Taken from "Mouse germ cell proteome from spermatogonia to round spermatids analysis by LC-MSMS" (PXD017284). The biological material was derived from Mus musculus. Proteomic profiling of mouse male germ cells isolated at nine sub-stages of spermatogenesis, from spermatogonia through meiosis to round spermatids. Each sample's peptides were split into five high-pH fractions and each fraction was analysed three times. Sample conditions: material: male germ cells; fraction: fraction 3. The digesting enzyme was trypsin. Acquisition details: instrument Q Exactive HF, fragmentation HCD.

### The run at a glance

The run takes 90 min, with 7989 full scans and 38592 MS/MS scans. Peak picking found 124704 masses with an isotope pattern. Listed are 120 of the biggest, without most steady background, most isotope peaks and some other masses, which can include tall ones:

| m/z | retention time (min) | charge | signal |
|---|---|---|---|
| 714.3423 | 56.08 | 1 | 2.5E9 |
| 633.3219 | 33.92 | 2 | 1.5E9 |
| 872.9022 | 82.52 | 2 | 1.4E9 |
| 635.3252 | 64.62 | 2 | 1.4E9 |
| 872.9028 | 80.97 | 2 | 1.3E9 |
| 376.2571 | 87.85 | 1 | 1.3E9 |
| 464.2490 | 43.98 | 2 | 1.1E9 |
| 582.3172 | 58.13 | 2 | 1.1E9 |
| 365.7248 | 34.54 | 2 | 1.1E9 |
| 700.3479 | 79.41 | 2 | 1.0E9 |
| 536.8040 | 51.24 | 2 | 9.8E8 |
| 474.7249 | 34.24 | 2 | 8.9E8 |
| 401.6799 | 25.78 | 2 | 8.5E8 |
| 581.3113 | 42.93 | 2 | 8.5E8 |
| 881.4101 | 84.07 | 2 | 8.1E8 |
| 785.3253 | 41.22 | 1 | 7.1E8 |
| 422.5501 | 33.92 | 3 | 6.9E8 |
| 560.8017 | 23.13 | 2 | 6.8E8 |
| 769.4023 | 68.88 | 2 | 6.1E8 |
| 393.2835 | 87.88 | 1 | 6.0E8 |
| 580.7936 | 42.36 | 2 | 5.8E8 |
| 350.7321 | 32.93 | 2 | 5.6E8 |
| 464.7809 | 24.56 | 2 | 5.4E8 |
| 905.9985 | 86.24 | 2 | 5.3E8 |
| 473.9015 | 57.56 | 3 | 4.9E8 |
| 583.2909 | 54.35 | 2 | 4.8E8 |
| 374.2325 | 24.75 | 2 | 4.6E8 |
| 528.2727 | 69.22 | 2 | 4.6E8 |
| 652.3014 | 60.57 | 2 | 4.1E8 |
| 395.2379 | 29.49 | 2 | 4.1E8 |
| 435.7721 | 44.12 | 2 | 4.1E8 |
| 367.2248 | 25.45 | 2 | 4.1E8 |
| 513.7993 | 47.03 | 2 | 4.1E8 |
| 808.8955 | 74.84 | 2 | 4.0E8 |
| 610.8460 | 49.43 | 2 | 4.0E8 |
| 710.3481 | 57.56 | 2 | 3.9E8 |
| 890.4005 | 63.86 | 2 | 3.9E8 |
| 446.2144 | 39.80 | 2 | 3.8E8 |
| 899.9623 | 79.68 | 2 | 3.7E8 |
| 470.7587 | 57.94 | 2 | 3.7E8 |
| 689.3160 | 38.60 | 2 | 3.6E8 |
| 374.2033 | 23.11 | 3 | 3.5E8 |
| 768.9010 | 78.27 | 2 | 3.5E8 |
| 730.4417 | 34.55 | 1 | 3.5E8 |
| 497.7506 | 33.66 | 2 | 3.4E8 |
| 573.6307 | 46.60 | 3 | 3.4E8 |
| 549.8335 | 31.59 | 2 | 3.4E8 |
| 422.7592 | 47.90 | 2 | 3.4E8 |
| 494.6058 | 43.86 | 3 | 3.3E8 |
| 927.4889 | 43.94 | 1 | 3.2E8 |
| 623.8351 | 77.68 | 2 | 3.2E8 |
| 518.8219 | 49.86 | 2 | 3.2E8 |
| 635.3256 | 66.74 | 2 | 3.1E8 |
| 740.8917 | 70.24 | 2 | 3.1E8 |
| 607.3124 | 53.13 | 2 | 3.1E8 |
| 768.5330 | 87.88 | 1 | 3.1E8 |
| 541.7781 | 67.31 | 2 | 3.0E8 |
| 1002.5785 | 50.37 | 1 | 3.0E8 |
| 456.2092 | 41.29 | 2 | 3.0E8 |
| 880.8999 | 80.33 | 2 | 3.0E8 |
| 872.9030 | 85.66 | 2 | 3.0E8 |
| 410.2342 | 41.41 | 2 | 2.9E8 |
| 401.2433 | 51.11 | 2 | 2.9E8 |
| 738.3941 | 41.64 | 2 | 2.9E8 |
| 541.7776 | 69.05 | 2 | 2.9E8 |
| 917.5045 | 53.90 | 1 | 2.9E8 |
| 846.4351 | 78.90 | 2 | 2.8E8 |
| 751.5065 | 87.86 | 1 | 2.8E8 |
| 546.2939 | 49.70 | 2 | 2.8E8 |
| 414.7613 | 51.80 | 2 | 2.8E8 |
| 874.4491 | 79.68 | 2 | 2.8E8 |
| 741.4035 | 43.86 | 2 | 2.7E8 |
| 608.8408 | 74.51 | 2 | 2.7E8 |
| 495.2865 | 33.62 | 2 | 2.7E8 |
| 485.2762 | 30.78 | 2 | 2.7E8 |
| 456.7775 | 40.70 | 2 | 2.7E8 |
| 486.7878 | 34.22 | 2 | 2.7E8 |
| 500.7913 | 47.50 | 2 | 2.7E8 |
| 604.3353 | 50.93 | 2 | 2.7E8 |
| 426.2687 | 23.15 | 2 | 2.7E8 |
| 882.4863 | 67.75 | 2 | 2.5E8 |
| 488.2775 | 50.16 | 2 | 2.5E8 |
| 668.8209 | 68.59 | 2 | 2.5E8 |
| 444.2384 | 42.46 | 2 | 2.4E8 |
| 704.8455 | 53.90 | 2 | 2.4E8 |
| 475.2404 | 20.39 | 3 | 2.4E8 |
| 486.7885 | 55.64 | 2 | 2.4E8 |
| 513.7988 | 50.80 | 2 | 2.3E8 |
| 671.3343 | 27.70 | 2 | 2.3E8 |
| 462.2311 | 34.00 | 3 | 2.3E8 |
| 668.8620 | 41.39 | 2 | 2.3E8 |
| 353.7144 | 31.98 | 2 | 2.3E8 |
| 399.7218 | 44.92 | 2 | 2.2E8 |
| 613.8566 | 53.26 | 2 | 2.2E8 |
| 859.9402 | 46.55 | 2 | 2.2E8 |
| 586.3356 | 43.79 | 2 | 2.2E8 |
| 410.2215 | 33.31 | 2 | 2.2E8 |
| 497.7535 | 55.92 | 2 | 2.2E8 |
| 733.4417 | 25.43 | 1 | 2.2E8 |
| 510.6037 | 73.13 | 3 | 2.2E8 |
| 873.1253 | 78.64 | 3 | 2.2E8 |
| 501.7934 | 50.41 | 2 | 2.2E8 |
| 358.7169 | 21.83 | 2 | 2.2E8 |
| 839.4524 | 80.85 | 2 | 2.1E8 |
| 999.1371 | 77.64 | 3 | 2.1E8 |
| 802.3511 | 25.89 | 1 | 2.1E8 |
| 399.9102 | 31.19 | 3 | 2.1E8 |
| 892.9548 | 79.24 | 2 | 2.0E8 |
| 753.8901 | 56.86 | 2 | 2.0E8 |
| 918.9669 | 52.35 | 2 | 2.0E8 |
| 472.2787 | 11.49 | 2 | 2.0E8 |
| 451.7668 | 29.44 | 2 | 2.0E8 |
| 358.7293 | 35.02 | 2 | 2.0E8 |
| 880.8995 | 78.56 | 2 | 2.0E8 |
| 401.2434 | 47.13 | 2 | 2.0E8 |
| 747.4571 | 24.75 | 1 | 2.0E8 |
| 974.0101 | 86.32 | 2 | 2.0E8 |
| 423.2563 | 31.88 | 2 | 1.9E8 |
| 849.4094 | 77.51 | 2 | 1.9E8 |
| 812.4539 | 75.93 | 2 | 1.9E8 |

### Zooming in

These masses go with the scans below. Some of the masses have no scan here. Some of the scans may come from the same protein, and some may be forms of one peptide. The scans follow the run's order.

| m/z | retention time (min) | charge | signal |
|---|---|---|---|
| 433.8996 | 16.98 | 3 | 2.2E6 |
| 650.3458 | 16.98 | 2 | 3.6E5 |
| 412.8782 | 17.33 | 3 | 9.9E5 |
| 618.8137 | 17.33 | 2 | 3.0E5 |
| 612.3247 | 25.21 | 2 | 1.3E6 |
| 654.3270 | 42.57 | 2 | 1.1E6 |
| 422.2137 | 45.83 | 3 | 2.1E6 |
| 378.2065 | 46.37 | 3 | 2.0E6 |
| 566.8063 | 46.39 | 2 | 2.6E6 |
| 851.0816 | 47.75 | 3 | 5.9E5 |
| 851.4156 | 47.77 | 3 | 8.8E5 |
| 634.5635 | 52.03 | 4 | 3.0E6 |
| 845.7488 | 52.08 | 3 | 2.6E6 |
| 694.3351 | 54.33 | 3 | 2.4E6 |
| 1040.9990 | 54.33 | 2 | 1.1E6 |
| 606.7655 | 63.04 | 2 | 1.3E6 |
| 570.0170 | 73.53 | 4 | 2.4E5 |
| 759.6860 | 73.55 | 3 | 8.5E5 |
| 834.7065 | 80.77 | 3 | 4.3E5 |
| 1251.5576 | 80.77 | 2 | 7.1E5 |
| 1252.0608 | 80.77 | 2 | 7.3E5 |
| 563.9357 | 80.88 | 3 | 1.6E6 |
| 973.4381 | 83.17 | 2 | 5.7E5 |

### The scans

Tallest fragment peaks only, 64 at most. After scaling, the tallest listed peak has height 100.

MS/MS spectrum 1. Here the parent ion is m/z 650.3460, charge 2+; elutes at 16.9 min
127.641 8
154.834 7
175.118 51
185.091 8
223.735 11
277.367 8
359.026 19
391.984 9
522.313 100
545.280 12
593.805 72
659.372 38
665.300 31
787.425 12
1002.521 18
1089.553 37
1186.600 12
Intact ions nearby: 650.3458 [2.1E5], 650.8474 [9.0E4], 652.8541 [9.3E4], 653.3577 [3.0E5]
Fragment ions: y1 +R = 175.118 | y4 +PHL = 522.313 | y5 +H = 659.372 | y6 +Q = 787.425 | y8 +SQ = 1002.521 | y9 +S = 1089.553 | y9 2+ = 545.280 | y10 +P = 1186.600 | y10 2+ = 593.805 | int PS = 185.091 | int PSSQQH = 665.300
Peptide call: IPSSQQHPHLR - 99%
Protein: Neurofibromin (Nf1, Q04690)

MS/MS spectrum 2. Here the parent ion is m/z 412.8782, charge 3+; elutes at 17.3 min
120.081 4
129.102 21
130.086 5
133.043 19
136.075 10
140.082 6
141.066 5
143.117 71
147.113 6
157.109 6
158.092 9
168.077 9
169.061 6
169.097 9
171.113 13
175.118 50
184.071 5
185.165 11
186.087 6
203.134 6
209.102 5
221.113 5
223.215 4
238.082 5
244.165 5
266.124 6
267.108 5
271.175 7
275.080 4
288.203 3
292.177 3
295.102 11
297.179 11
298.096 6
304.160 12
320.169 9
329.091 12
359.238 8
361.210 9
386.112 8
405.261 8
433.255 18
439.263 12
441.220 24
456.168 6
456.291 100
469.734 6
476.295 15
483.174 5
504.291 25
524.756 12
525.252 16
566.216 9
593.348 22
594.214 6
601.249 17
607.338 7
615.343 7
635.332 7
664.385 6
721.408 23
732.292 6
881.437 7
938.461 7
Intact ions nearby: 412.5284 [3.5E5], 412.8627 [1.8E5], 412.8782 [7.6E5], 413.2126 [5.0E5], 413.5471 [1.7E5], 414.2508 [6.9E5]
Fragment ions: y1 +R = 175.118 | y2 +I = 288.203 | y3 +A = 359.238 | y4 +P = 456.291 | y5 +H = 593.348 | y5 2+ = 297.179 | y6 +A = 664.385 | y7 +G = 721.408 | y7 2+ = 361.210 | y8 +C[Carbamidomethyl] = 881.437 | y8 2+ = 441.220 | y9 +G = 938.461 | y9 2+ = 469.734 | b2 +AV = 171.113 | y1-H2O = 157.109 | y1-NH3 = 158.092 | y4-NH3 = 439.263 | y10-NH3 2+ = 525.252 | a2 = 143.117 | a3 = 271.175 | int PA = 169.097 | int QG = 186.087 | int AH = 209.102 | int GAH = 266.124 | int GC[Carbamidomethyl]G = 275.080 | C(cam) immonium = 133.043
Peptide call: AVQGC[Carbamidomethyl]GAHPAIR - 99%
Protein: Neurofibromin (Nf1, Q04690)

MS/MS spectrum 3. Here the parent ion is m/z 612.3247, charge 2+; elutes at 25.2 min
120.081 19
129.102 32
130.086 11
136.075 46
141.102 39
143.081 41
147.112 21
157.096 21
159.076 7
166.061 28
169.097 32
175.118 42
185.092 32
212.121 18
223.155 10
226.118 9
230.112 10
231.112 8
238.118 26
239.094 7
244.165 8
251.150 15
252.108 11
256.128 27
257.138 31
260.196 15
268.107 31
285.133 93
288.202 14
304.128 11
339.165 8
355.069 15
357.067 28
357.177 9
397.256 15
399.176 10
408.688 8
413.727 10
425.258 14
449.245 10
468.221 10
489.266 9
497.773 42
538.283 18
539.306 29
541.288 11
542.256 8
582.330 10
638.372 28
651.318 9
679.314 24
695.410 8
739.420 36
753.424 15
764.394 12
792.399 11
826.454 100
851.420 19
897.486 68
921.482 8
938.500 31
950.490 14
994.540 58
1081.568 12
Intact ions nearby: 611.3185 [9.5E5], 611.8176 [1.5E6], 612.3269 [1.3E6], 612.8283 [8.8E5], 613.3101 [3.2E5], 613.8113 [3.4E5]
Fragment ions: y1 +R = 175.118 | y2 +L = 288.202 | y3 +H = 425.258 | y4 +N = 539.306 | y5 +V = 638.372 | y6 +T = 739.420 | y7 +S = 826.454 | y7 2+ = 413.727 | y8 +A = 897.486 | y8 2+ = 449.245 | y9 +P = 994.540 | y9 2+ = 497.773 | y10 +S = 1081.568 | y10 2+ = 541.288 | b2 +AA = 143.081 | b3 +S = 230.112 | y9-NH3 2+ = 489.266 | int ASP-H2O = 238.118 | int ASP = 256.128 | int PAST = 357.177
Peptide call: AASPASTVNHLR - 99%
Protein: Thimet oligopeptidase (Thop1, Q8C1A5)

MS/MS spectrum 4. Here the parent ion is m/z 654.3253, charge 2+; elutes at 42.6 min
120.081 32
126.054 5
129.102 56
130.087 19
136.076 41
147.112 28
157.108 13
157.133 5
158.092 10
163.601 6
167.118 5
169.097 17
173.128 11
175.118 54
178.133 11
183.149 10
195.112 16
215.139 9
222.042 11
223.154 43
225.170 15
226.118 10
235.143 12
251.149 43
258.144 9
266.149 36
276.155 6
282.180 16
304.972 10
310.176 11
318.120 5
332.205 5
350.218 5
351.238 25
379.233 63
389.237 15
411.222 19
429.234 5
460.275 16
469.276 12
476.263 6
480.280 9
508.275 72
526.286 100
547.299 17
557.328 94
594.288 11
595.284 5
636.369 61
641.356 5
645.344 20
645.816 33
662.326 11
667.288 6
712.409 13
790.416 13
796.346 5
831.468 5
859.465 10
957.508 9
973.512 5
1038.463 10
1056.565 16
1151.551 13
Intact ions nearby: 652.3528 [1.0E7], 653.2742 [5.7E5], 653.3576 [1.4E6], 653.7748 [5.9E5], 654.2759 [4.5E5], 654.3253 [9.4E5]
Fragment ions: y1 +R = 175.118 | y5 = 667.288 | y6 +E = 796.346 | y8 +LE = 1038.463 | y9 +L = 1151.551 | b5 = 641.356 | b6 +A = 712.409 | b7 +F = 859.465 | b8 +N = 973.512 | y1-H2O = 157.108 | y1-NH3 = 158.092 | y2-NH3 = 318.120 | a7 = 831.468 | p-NH3 2+ = 645.816 | F immonium = 120.081
Peptide call: RLLEEAFNC[Carbamidomethyl]R - 99%
Protein: Thimet oligopeptidase (Thop1, Q8C1A5)

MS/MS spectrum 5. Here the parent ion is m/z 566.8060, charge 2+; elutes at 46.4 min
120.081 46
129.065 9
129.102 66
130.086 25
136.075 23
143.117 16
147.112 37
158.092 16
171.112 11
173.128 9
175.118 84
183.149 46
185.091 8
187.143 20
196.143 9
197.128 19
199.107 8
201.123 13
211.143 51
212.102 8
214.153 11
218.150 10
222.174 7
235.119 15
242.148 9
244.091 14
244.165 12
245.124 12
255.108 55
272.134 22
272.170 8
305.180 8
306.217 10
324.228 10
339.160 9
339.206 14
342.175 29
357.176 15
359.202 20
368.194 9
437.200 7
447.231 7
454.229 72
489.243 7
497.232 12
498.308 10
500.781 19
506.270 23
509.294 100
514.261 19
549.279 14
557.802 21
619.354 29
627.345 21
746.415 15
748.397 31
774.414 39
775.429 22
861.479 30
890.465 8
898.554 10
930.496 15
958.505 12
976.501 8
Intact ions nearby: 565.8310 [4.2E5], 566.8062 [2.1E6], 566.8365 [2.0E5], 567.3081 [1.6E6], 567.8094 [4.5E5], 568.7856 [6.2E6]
Fragment ions: y1 +R = 175.118 | y3 +PS = 359.202 | y4 +F = 506.270 | y5 +I = 619.354 | y6 +E = 748.397 | y7 +I = 861.479 | y8 2+ +R = 509.294 | b2 +DR = 272.134 | b4 +IE = 514.261 | b5 +I = 627.345 | b6 +F = 774.414 | y1-NH3 = 158.092 | y2-NH3 = 245.124 | y3-NH3 = 342.175 | y4-NH3 = 489.243 | y8-NH3 2+ = 500.781 | b2-NH3 = 255.108 | b3-NH3 = 368.194 | b4-NH3 = 497.232 | a6 = 746.415 | p-H2O 2+ = 557.802 | int PS = 185.091 | F immonium = 120.081
Peptide call: DRIEIFPSR - 99%
Protein: V-type proton ATPase subunit D (Atp6v1d, P57746)

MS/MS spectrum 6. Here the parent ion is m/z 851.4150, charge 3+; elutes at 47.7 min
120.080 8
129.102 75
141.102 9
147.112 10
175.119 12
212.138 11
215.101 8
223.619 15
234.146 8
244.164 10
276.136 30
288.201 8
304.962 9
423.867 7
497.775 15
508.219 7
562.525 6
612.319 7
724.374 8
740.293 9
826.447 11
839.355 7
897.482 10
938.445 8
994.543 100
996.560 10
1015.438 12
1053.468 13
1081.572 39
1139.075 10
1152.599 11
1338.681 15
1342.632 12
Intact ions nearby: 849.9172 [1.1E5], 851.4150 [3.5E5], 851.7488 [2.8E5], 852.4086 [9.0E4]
Fragment ions: y1 +R = 175.119 | y2 +L = 288.201 | y7 = 826.447 | y8 +A = 897.482 | y9 +P = 994.543 | y9 2+ = 497.775 | y10 +S = 1081.572 | y11 +A = 1152.599 | y13 +DA = 1338.681 | b2 +M[Oxidation]K = 276.136 | b6 = 612.319 | b10 = 1015.438 | b10 2+ = 508.219 | b2-CH4SO = 212.138 | int DV = 215.101
Peptide call: M[Oxidation]KPPAAC[Carbamidomethyl]AGDVVDAASPASTVNHLR at M+1 - 90%
Protein: Thimet oligopeptidase (Thop1, Q8C1A5)

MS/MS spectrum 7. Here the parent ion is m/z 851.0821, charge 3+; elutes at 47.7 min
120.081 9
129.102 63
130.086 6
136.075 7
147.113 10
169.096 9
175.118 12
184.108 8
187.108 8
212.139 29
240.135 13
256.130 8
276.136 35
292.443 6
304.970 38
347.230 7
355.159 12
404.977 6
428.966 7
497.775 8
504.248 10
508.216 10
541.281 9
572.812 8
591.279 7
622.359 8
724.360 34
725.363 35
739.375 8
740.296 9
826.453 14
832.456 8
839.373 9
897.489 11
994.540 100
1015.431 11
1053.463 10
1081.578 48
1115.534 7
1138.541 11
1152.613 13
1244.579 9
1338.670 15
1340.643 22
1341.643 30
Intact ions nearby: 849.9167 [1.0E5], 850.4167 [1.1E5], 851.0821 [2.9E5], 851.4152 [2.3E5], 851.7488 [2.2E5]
Against scan 3, the neutral mass is about 1327.59 Da heavier. Recurring here: that scan's y1, y7, y8, y9, y9 2+ and y10.
Fragment ions: y1 +R = 175.118 | y7 = 826.453 | y8 +A = 897.489 | y9 +P = 994.540 | y9 2+ = 497.775 | y10 +S = 1081.578 | y11 +A = 1152.613 | y13 +DA = 1338.670 | y23 2+ = 1138.541 | b2 +M[Oxidation]K = 276.136 | b5 +PPA = 541.281 | b10 = 1015.431 | b10 2+ = 508.216 | b2-CH4SO = 212.139 | int PAA = 240.135 | int ASP = 256.130
Peptide call: M[Oxidation]KPPAAC[Carbamidomethyl]AGDVVDAASPASTVNHLR - 90%
Protein: Thimet oligopeptidase (Thop1, Q8C1A5)

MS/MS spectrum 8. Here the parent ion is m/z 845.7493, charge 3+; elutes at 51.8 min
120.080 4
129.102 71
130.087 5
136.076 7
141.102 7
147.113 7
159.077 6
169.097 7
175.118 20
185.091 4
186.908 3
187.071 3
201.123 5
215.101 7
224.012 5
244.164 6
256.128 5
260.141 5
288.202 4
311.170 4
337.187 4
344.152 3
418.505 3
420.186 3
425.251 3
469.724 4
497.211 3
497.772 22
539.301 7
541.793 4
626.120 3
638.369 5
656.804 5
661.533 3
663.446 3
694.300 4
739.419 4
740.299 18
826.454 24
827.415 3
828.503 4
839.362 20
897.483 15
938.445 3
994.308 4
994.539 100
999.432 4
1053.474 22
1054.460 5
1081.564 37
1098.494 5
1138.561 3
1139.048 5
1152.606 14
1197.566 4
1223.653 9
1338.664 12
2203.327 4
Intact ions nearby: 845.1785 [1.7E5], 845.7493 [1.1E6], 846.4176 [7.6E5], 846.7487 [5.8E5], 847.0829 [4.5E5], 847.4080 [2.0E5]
Relative to scan 7, the neutral mass is about 16.00 Da lighter. Shared peaks include scan 7's y7, y8, y9, y9 2+, y10, y11, y13 and y23 2+. Moved by the same mass: that scan's b2 to 260.141, b10 to 999.432.
Fragment ions: y1 +R = 175.118 | y2 +L = 288.202 | y4 +NH = 539.301 | y5 +V = 638.369 | y6 +T = 739.419 | y7 +S = 826.454 | y8 +A = 897.483 | y9 +P = 994.539 | y9 2+ = 497.772 | y10 +S = 1081.564 | y11 +A = 1152.606 | y12 +A = 1223.653 | y13 +D = 1338.664 | y23 2+ = 1138.561 | b2 +MK = 260.141 | b10 = 999.432 | b11 +V = 1098.494 | b12 +V = 1197.566 | b13 2+ +D = 656.804 | y5-NH3 2+ = 311.170 | int PA-CO = 141.102 | int AS = 159.077 | int PA = 169.097 | int SP = 185.091 | int DA = 187.071 | int TV = 201.123 | int DV = 215.101 | int ASP = 256.128 | int PPAA = 337.187
Peptide call: MKPPAAC[Carbamidomethyl]AGDVVDAASPASTVNHLR - 98%
Protein: Thimet oligopeptidase (Thop1, Q8C1A5)

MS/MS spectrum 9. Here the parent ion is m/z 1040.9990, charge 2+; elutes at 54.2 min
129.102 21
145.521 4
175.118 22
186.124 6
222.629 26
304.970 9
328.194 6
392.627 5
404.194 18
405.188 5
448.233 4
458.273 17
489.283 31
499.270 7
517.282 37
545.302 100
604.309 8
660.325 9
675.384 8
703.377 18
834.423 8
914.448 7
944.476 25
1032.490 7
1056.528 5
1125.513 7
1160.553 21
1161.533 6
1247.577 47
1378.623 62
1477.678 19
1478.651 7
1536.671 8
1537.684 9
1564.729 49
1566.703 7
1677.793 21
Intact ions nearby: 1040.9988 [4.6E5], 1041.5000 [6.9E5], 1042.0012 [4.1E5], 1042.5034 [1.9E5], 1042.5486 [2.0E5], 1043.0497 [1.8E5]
Fragment ions: y1 +R = 175.118 | y4 +PVS = 458.273 | y5 +S = 545.302 | y6 +D = 660.325 | y9 +GNI = 944.476 | y11 +SE = 1160.553 | y12 +S = 1247.577 | y13 +M = 1378.623 | y14 +V = 1477.678 | y15 +S = 1564.729 | y16 +I = 1677.793 | b2 +KG = 186.124 | b4 +SM = 404.194 | b5 +I = 517.282 | b6 +S = 604.309 | b7 +V = 703.377 | b8 +M = 834.423 | b5-H2O = 499.270 | a5 = 489.283 | a7 = 675.384 | p-NH3 2+ = 1032.490
Peptide call: KGSMISVMSSEGNIDSPVSR - 99%
Protein: Neurofibromin (Nf1, Q04690)

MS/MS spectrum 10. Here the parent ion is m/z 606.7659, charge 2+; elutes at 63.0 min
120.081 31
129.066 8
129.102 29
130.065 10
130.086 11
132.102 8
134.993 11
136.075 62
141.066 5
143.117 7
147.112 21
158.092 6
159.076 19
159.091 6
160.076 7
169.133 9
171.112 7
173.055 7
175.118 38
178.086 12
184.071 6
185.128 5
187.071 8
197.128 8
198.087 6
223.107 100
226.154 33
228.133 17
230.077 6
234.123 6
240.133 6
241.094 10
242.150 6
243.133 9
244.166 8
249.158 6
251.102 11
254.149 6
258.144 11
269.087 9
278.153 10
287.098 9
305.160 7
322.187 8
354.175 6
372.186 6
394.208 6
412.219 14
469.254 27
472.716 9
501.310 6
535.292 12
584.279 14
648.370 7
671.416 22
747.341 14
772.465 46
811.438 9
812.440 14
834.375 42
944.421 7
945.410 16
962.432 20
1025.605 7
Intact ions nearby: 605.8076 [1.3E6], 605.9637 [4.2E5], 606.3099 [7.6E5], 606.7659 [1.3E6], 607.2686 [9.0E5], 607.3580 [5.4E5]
Fragment ions: y1 +R = 175.118 | y2 +F = 322.187 | y3 +F = 469.254 | y4 +D = 584.279 | y5 +Y = 747.341 | y6 +S = 834.375 | y7 +Q = 962.432 | b2 +SY = 251.102 | y1-NH3 = 158.092 | y2-NH3 = 305.160 | y7-H2O = 944.421 | y7-NH3 = 945.410 | y7-H2O 2+ = 472.716 | a2 = 223.107 | F immonium = 120.081 | Y immonium = 136.075
Peptide call: SYQSYDFFR - 99%
Protein: 6-phosphofructo-2-kinase/fructose-2,6-bisphosphatase 2 (Pfkfb2, P70265)
Apparently also in the isolation window: GDGGIYIGSIMK, 2+, precursor 605.81. Ions: y1 = 147.112 | b2 = 173.055 | b3 = 230.077 | y2 = 278.153 | b4 = 287.098 | y5 = 535.292 | y6 = 648.370 | y7 = 811.438

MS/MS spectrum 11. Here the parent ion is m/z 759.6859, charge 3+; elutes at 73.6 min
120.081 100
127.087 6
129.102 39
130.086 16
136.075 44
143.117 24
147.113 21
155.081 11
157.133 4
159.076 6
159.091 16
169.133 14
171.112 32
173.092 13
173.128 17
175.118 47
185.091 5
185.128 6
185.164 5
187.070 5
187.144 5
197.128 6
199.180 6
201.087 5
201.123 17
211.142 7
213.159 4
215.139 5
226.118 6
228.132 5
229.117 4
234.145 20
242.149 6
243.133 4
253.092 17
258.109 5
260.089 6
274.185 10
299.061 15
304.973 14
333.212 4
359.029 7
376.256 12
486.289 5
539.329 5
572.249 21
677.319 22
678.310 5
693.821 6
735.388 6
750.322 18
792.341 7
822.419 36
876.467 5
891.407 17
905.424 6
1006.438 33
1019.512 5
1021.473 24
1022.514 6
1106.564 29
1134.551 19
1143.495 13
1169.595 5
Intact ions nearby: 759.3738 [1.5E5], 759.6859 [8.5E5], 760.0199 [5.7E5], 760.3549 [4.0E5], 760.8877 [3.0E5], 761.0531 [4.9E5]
Fragment ions: y1 +R = 175.118 | y5 = 677.319 | y6 +D = 792.341 | y7 +V = 891.407 | y8 +D = 1006.438 | y9 +H = 1143.495 | y9 2+ = 572.249 | b6 = 750.322 | b9 +ITG = 1021.473 | b10 +L = 1134.551 | b12 2+ +HD = 693.821 | a10 = 1106.564 | F immonium = 120.081 | W immonium = 159.091
Peptide call: GREMFEITGLHDVDQGWMR - 90%
Protein: Chitinase domain-containing protein 1 (Chid1, Q922Q9)
Apparently also in the isolation window: AVATEANNSTFFSISSSDLVSK, 3+, precursor 759.04. Ions: y1 = 147.113 | b2 = 171.112 | y2 = 234.145 | b3 = 242.149 | y3 = 333.212 | y7 = 735.388 | y8 = 822.419 | y11 = 1169.595

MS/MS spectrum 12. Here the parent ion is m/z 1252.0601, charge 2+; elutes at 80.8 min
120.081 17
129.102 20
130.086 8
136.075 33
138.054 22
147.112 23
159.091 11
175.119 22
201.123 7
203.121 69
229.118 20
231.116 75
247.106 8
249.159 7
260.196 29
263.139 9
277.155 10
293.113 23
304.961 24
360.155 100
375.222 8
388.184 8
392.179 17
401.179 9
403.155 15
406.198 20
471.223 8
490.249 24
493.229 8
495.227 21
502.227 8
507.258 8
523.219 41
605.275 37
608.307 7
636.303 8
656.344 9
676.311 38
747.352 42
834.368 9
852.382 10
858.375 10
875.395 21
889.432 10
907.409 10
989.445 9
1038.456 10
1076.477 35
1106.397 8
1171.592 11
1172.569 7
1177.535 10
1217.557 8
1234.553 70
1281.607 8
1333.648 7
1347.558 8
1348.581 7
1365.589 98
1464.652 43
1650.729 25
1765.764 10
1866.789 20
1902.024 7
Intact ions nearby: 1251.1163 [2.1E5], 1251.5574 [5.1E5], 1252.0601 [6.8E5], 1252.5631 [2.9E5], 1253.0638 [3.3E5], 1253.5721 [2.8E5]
Fragment ions: y1 +K = 147.112 | y2 +I = 260.196 | y3 +D = 375.222 | y4 +D = 490.249 | y5 +D = 605.275 | y6 +A = 676.311 | y7 +A = 747.352 | y8 +Q = 875.395 | y9 +N = 989.445 | y10 +S = 1076.477 | y11 +T = 1177.535 | y12 +G = 1234.553 | y13 +M = 1365.589 | y14 +V = 1464.652 | y15 +W = 1650.729 | y16 +D = 1765.764 | y17 +T = 1866.789 | b2 +MV = 231.116 | b3 +E = 360.155 | b4 +Y = 523.219 | b5 +L = 636.303 | b7 +TD = 852.382 | b8 +W = 1038.456 | y1-H2O = 129.102 | y1-NH3 = 130.086 | y8-NH3 = 858.375 | y13-H2O = 1347.558 | y13-NH3 = 1348.581 | b7-H2O = 834.368 | a2 = 203.121 | a4 = 495.227 | a5 = 608.307 | int VE-CO = 201.123 | int VE = 229.118 | int YL-CO = 249.159 | int YL = 277.155 | int EY = 293.113 | int EYL-H2O = 388.184 | int VEY = 392.179 | int DWV = 401.179 | int EYL = 406.198 | int YLTD = 493.229 | int TDWV = 502.227 | Y immonium = 136.075 | W immonium = 159.091
Peptide call: MVEYLTDWVMGTSNQAADDDIK at M+1 - 99%
Protein: Neurofibromin (Nf1, Q04690)

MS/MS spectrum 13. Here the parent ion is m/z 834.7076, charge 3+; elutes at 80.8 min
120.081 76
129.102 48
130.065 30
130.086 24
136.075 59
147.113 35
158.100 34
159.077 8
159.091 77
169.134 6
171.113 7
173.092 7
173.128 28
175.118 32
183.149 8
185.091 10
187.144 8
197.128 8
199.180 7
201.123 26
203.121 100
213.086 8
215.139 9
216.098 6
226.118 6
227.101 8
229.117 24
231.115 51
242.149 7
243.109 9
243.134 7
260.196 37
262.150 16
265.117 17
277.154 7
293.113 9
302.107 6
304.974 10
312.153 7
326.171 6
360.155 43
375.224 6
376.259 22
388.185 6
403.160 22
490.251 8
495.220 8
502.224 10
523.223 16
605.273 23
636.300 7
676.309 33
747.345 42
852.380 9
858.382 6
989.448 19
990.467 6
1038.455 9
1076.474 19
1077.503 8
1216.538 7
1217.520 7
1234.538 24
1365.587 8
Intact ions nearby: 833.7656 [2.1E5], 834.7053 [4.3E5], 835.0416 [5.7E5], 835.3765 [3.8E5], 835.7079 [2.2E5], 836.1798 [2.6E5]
Fragment ions: y1 +K = 147.113 | y2 +I = 260.196 | y3 +D = 375.224 | y4 +D = 490.251 | y5 +D = 605.273 | y6 +A = 676.309 | y7 +A = 747.345 | y9 +NQ = 989.448 | y9 2+ = 495.220 | y10 +S = 1076.474 | y12 +GT = 1234.538 | y13 +M = 1365.587 | y18 2+ = 990.467 | b2 +MV = 231.115 | b3 +E = 360.155 | b4 +Y = 523.223 | b5 +L = 636.300 | b7 +TD = 852.380 | b8 +W = 1038.455 | y1-H2O = 129.102 | y1-NH3 = 130.086 | y8-NH3 = 858.382 | y12-H2O = 1216.538 | y12-NH3 = 1217.520 | a2 = 203.121 | int GT = 159.077 | int LT-CO = 187.144 | int LT-H2O = 197.128 | int VE-CO = 201.123 | int LT = 215.139 | int VE = 229.117 | int NQ = 243.109 | int EY-CO = 265.117 | int YL = 277.154 | int EY = 293.113 | int TDW = 403.160 | int TDWV = 502.224 | Y immonium = 136.075 | W immonium = 159.091
Peptide call: MVEYLTDWVMGTSNQAADDDIK - 99%
Protein: Neurofibromin (Nf1, Q04690)

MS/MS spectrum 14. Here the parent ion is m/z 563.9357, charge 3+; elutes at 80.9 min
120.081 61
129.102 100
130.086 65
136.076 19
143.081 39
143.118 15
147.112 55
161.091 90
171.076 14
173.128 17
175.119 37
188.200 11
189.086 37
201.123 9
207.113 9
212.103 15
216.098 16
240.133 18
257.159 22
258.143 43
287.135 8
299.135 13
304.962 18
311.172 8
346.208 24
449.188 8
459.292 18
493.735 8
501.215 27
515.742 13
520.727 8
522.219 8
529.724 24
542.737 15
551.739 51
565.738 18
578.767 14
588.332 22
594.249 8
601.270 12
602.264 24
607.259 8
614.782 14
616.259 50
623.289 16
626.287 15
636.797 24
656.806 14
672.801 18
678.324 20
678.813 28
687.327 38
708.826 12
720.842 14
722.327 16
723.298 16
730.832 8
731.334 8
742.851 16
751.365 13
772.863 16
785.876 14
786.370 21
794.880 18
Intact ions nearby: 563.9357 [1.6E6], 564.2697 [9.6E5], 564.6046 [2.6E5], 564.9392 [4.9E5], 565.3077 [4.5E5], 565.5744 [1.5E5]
Fragment ions: y1 +K = 147.112 | y3 +AQ = 346.208 | y4 +L = 459.292 | y5 +E = 588.332 | y12 2+ = 687.327 | y13 2+ +Q = 751.365 | y14 2+ +S = 794.880 | b2 +TS = 189.086 | y1-H2O = 129.102 | y1-NH3 = 130.086 | y2-H2O = 257.159 | y2-NH3 = 258.143 | y6-H2O = 723.298 | y10-NH3 2+ = 578.767 | y12-H2O 2+ = 678.324 | y12-NH3 2+ = 678.813 | y13-NH3 2+ = 742.851 | y14-H2O 2+ = 785.876 | y14-NH3 2+ = 786.370 | b2-H2O = 171.076 | b3-H2O = 299.135 | a2 = 161.091 | int TV-CO = 173.128 | int TV = 201.123 | int SQ = 216.098 | F immonium = 120.081
Peptide call: TSQTVATFLDELAQK and a calcium ion in place of two protons (+37.947 Da), position not fixed by the fragments - 90%
Protein: Thimet oligopeptidase (Thop1, Q8C1A5)

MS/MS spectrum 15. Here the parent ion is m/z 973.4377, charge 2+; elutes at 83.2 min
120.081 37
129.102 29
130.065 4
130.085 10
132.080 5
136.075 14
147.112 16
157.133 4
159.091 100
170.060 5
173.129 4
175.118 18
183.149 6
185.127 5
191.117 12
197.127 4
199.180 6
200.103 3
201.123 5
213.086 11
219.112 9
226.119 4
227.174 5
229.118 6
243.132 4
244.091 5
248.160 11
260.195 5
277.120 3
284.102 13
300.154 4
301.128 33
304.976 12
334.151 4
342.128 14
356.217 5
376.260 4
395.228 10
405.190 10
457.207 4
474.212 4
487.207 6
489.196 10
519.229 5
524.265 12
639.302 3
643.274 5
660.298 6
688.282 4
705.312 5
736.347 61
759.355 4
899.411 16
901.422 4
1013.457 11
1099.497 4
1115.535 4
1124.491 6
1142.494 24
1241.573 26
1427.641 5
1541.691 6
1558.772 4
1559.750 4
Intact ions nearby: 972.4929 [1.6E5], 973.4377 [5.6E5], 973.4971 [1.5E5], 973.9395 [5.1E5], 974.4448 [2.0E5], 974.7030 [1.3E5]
Fragment ions: y1 +K = 147.112 | y2 +T = 248.160 | y3 +F = 395.228 | y4 +E = 524.265 | y5 +D = 639.302 | y6 +P = 736.347 | y7 +Y = 899.411 | y8 +N = 1013.457 | y9 +E = 1142.494 | y10 +V = 1241.573 | y11 +W = 1427.641 | y12 +N = 1541.691 | b2 +AF = 219.112 | b3 +W = 405.190 | b4 +N = 519.229 | b5 +W = 705.312 | y1-H2O = 129.102 | y1-NH3 = 130.085 | y9-H2O = 1124.491 | b5-NH3 = 688.282 | a2 = 191.117 | int VE-CO = 201.123 | int PD = 213.086 | int VE = 229.118 | int EN = 244.091 | int EF = 277.120 | int WN = 301.128 | int PDE = 342.128 | int WNW = 487.207 | int PDEF = 489.196 | F immonium = 120.081 | Y immonium = 136.075 | W immonium = 159.091
Peptide call: AFWNWVENYPDEFTK - 99%
Protein: Neurofibromin (Nf1, Q04690)

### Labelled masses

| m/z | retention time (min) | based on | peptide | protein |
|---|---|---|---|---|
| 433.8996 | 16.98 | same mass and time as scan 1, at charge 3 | IPSSQQHPHLR | Nf1 |
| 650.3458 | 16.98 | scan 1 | IPSSQQHPHLR | Nf1 |
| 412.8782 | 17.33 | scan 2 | AVQGC[Carbamidomethyl]GAHPAIR | Nf1 |
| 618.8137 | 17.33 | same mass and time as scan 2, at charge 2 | AVQGC[Carbamidomethyl]GAHPAIR | Nf1 |
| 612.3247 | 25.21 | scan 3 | AASPASTVNHLR | Thop1 |
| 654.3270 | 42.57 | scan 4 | RLLEEAFNC[Carbamidomethyl]R | Thop1 |
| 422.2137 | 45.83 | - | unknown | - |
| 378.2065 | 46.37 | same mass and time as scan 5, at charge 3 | DRIEIFPSR | Atp6v1d |
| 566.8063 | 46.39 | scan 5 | DRIEIFPSR | Atp6v1d |
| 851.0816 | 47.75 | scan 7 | M[Oxidation]KPPAAC[Carbamidomethyl]AGDVVDAASPASTVNHLR | Thop1 |
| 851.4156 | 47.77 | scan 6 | M[Oxidation]KPPAAC[Carbamidomethyl]AGDVVDAASPASTVNHLR at M+1 | Thop1 |
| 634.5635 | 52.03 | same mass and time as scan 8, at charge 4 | MKPPAAC[Carbamidomethyl]AGDVVDAASPASTVNHLR | Thop1 |
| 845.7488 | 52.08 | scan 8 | MKPPAAC[Carbamidomethyl]AGDVVDAASPASTVNHLR | Thop1 |
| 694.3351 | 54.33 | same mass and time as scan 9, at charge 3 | KGSMISVMSSEGNIDSPVSR | Nf1 |
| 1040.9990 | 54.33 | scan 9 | KGSMISVMSSEGNIDSPVSR | Nf1 |
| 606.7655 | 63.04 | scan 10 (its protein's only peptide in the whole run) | SYQSYDFFR | Pfkfb2 (rests on one peptide) |
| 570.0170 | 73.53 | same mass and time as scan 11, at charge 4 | GREMFEITGLHDVDQGWMR | Chid1 |
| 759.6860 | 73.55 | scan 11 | GREMFEITGLHDVDQGWMR | Chid1 |
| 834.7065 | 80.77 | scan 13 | MVEYLTDWVMGTSNQAADDDIK | Nf1 |
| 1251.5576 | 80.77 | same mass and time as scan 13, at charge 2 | MVEYLTDWVMGTSNQAADDDIK | Nf1 |
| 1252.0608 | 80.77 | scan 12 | MVEYLTDWVMGTSNQAADDDIK at M+1 | Nf1 |
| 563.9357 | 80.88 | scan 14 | TSQTVATFLDELAQK and a calcium ion in place of two protons (+37.947 Da), position not fixed by the fragments | Thop1 |
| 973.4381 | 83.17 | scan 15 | AFWNWVENYPDEFTK | Nf1 |

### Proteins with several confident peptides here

- Scans 1, 2, 9, 12, 13 and 15: 5 peptides of Neurofibromin (Nf1, Q04690). These scans cover residues 219-233, 450-461, 876-895, 1043-1064 and 2586-2596 of its 2841 residues.
- Scans 3, 4, 6, 7, 8 and 14: 4 peptides of Thimet oligopeptidase (Thop1, Q8C1A5). These scans cover residues 1-25, 238-247 and 287-301 of its 687 residues.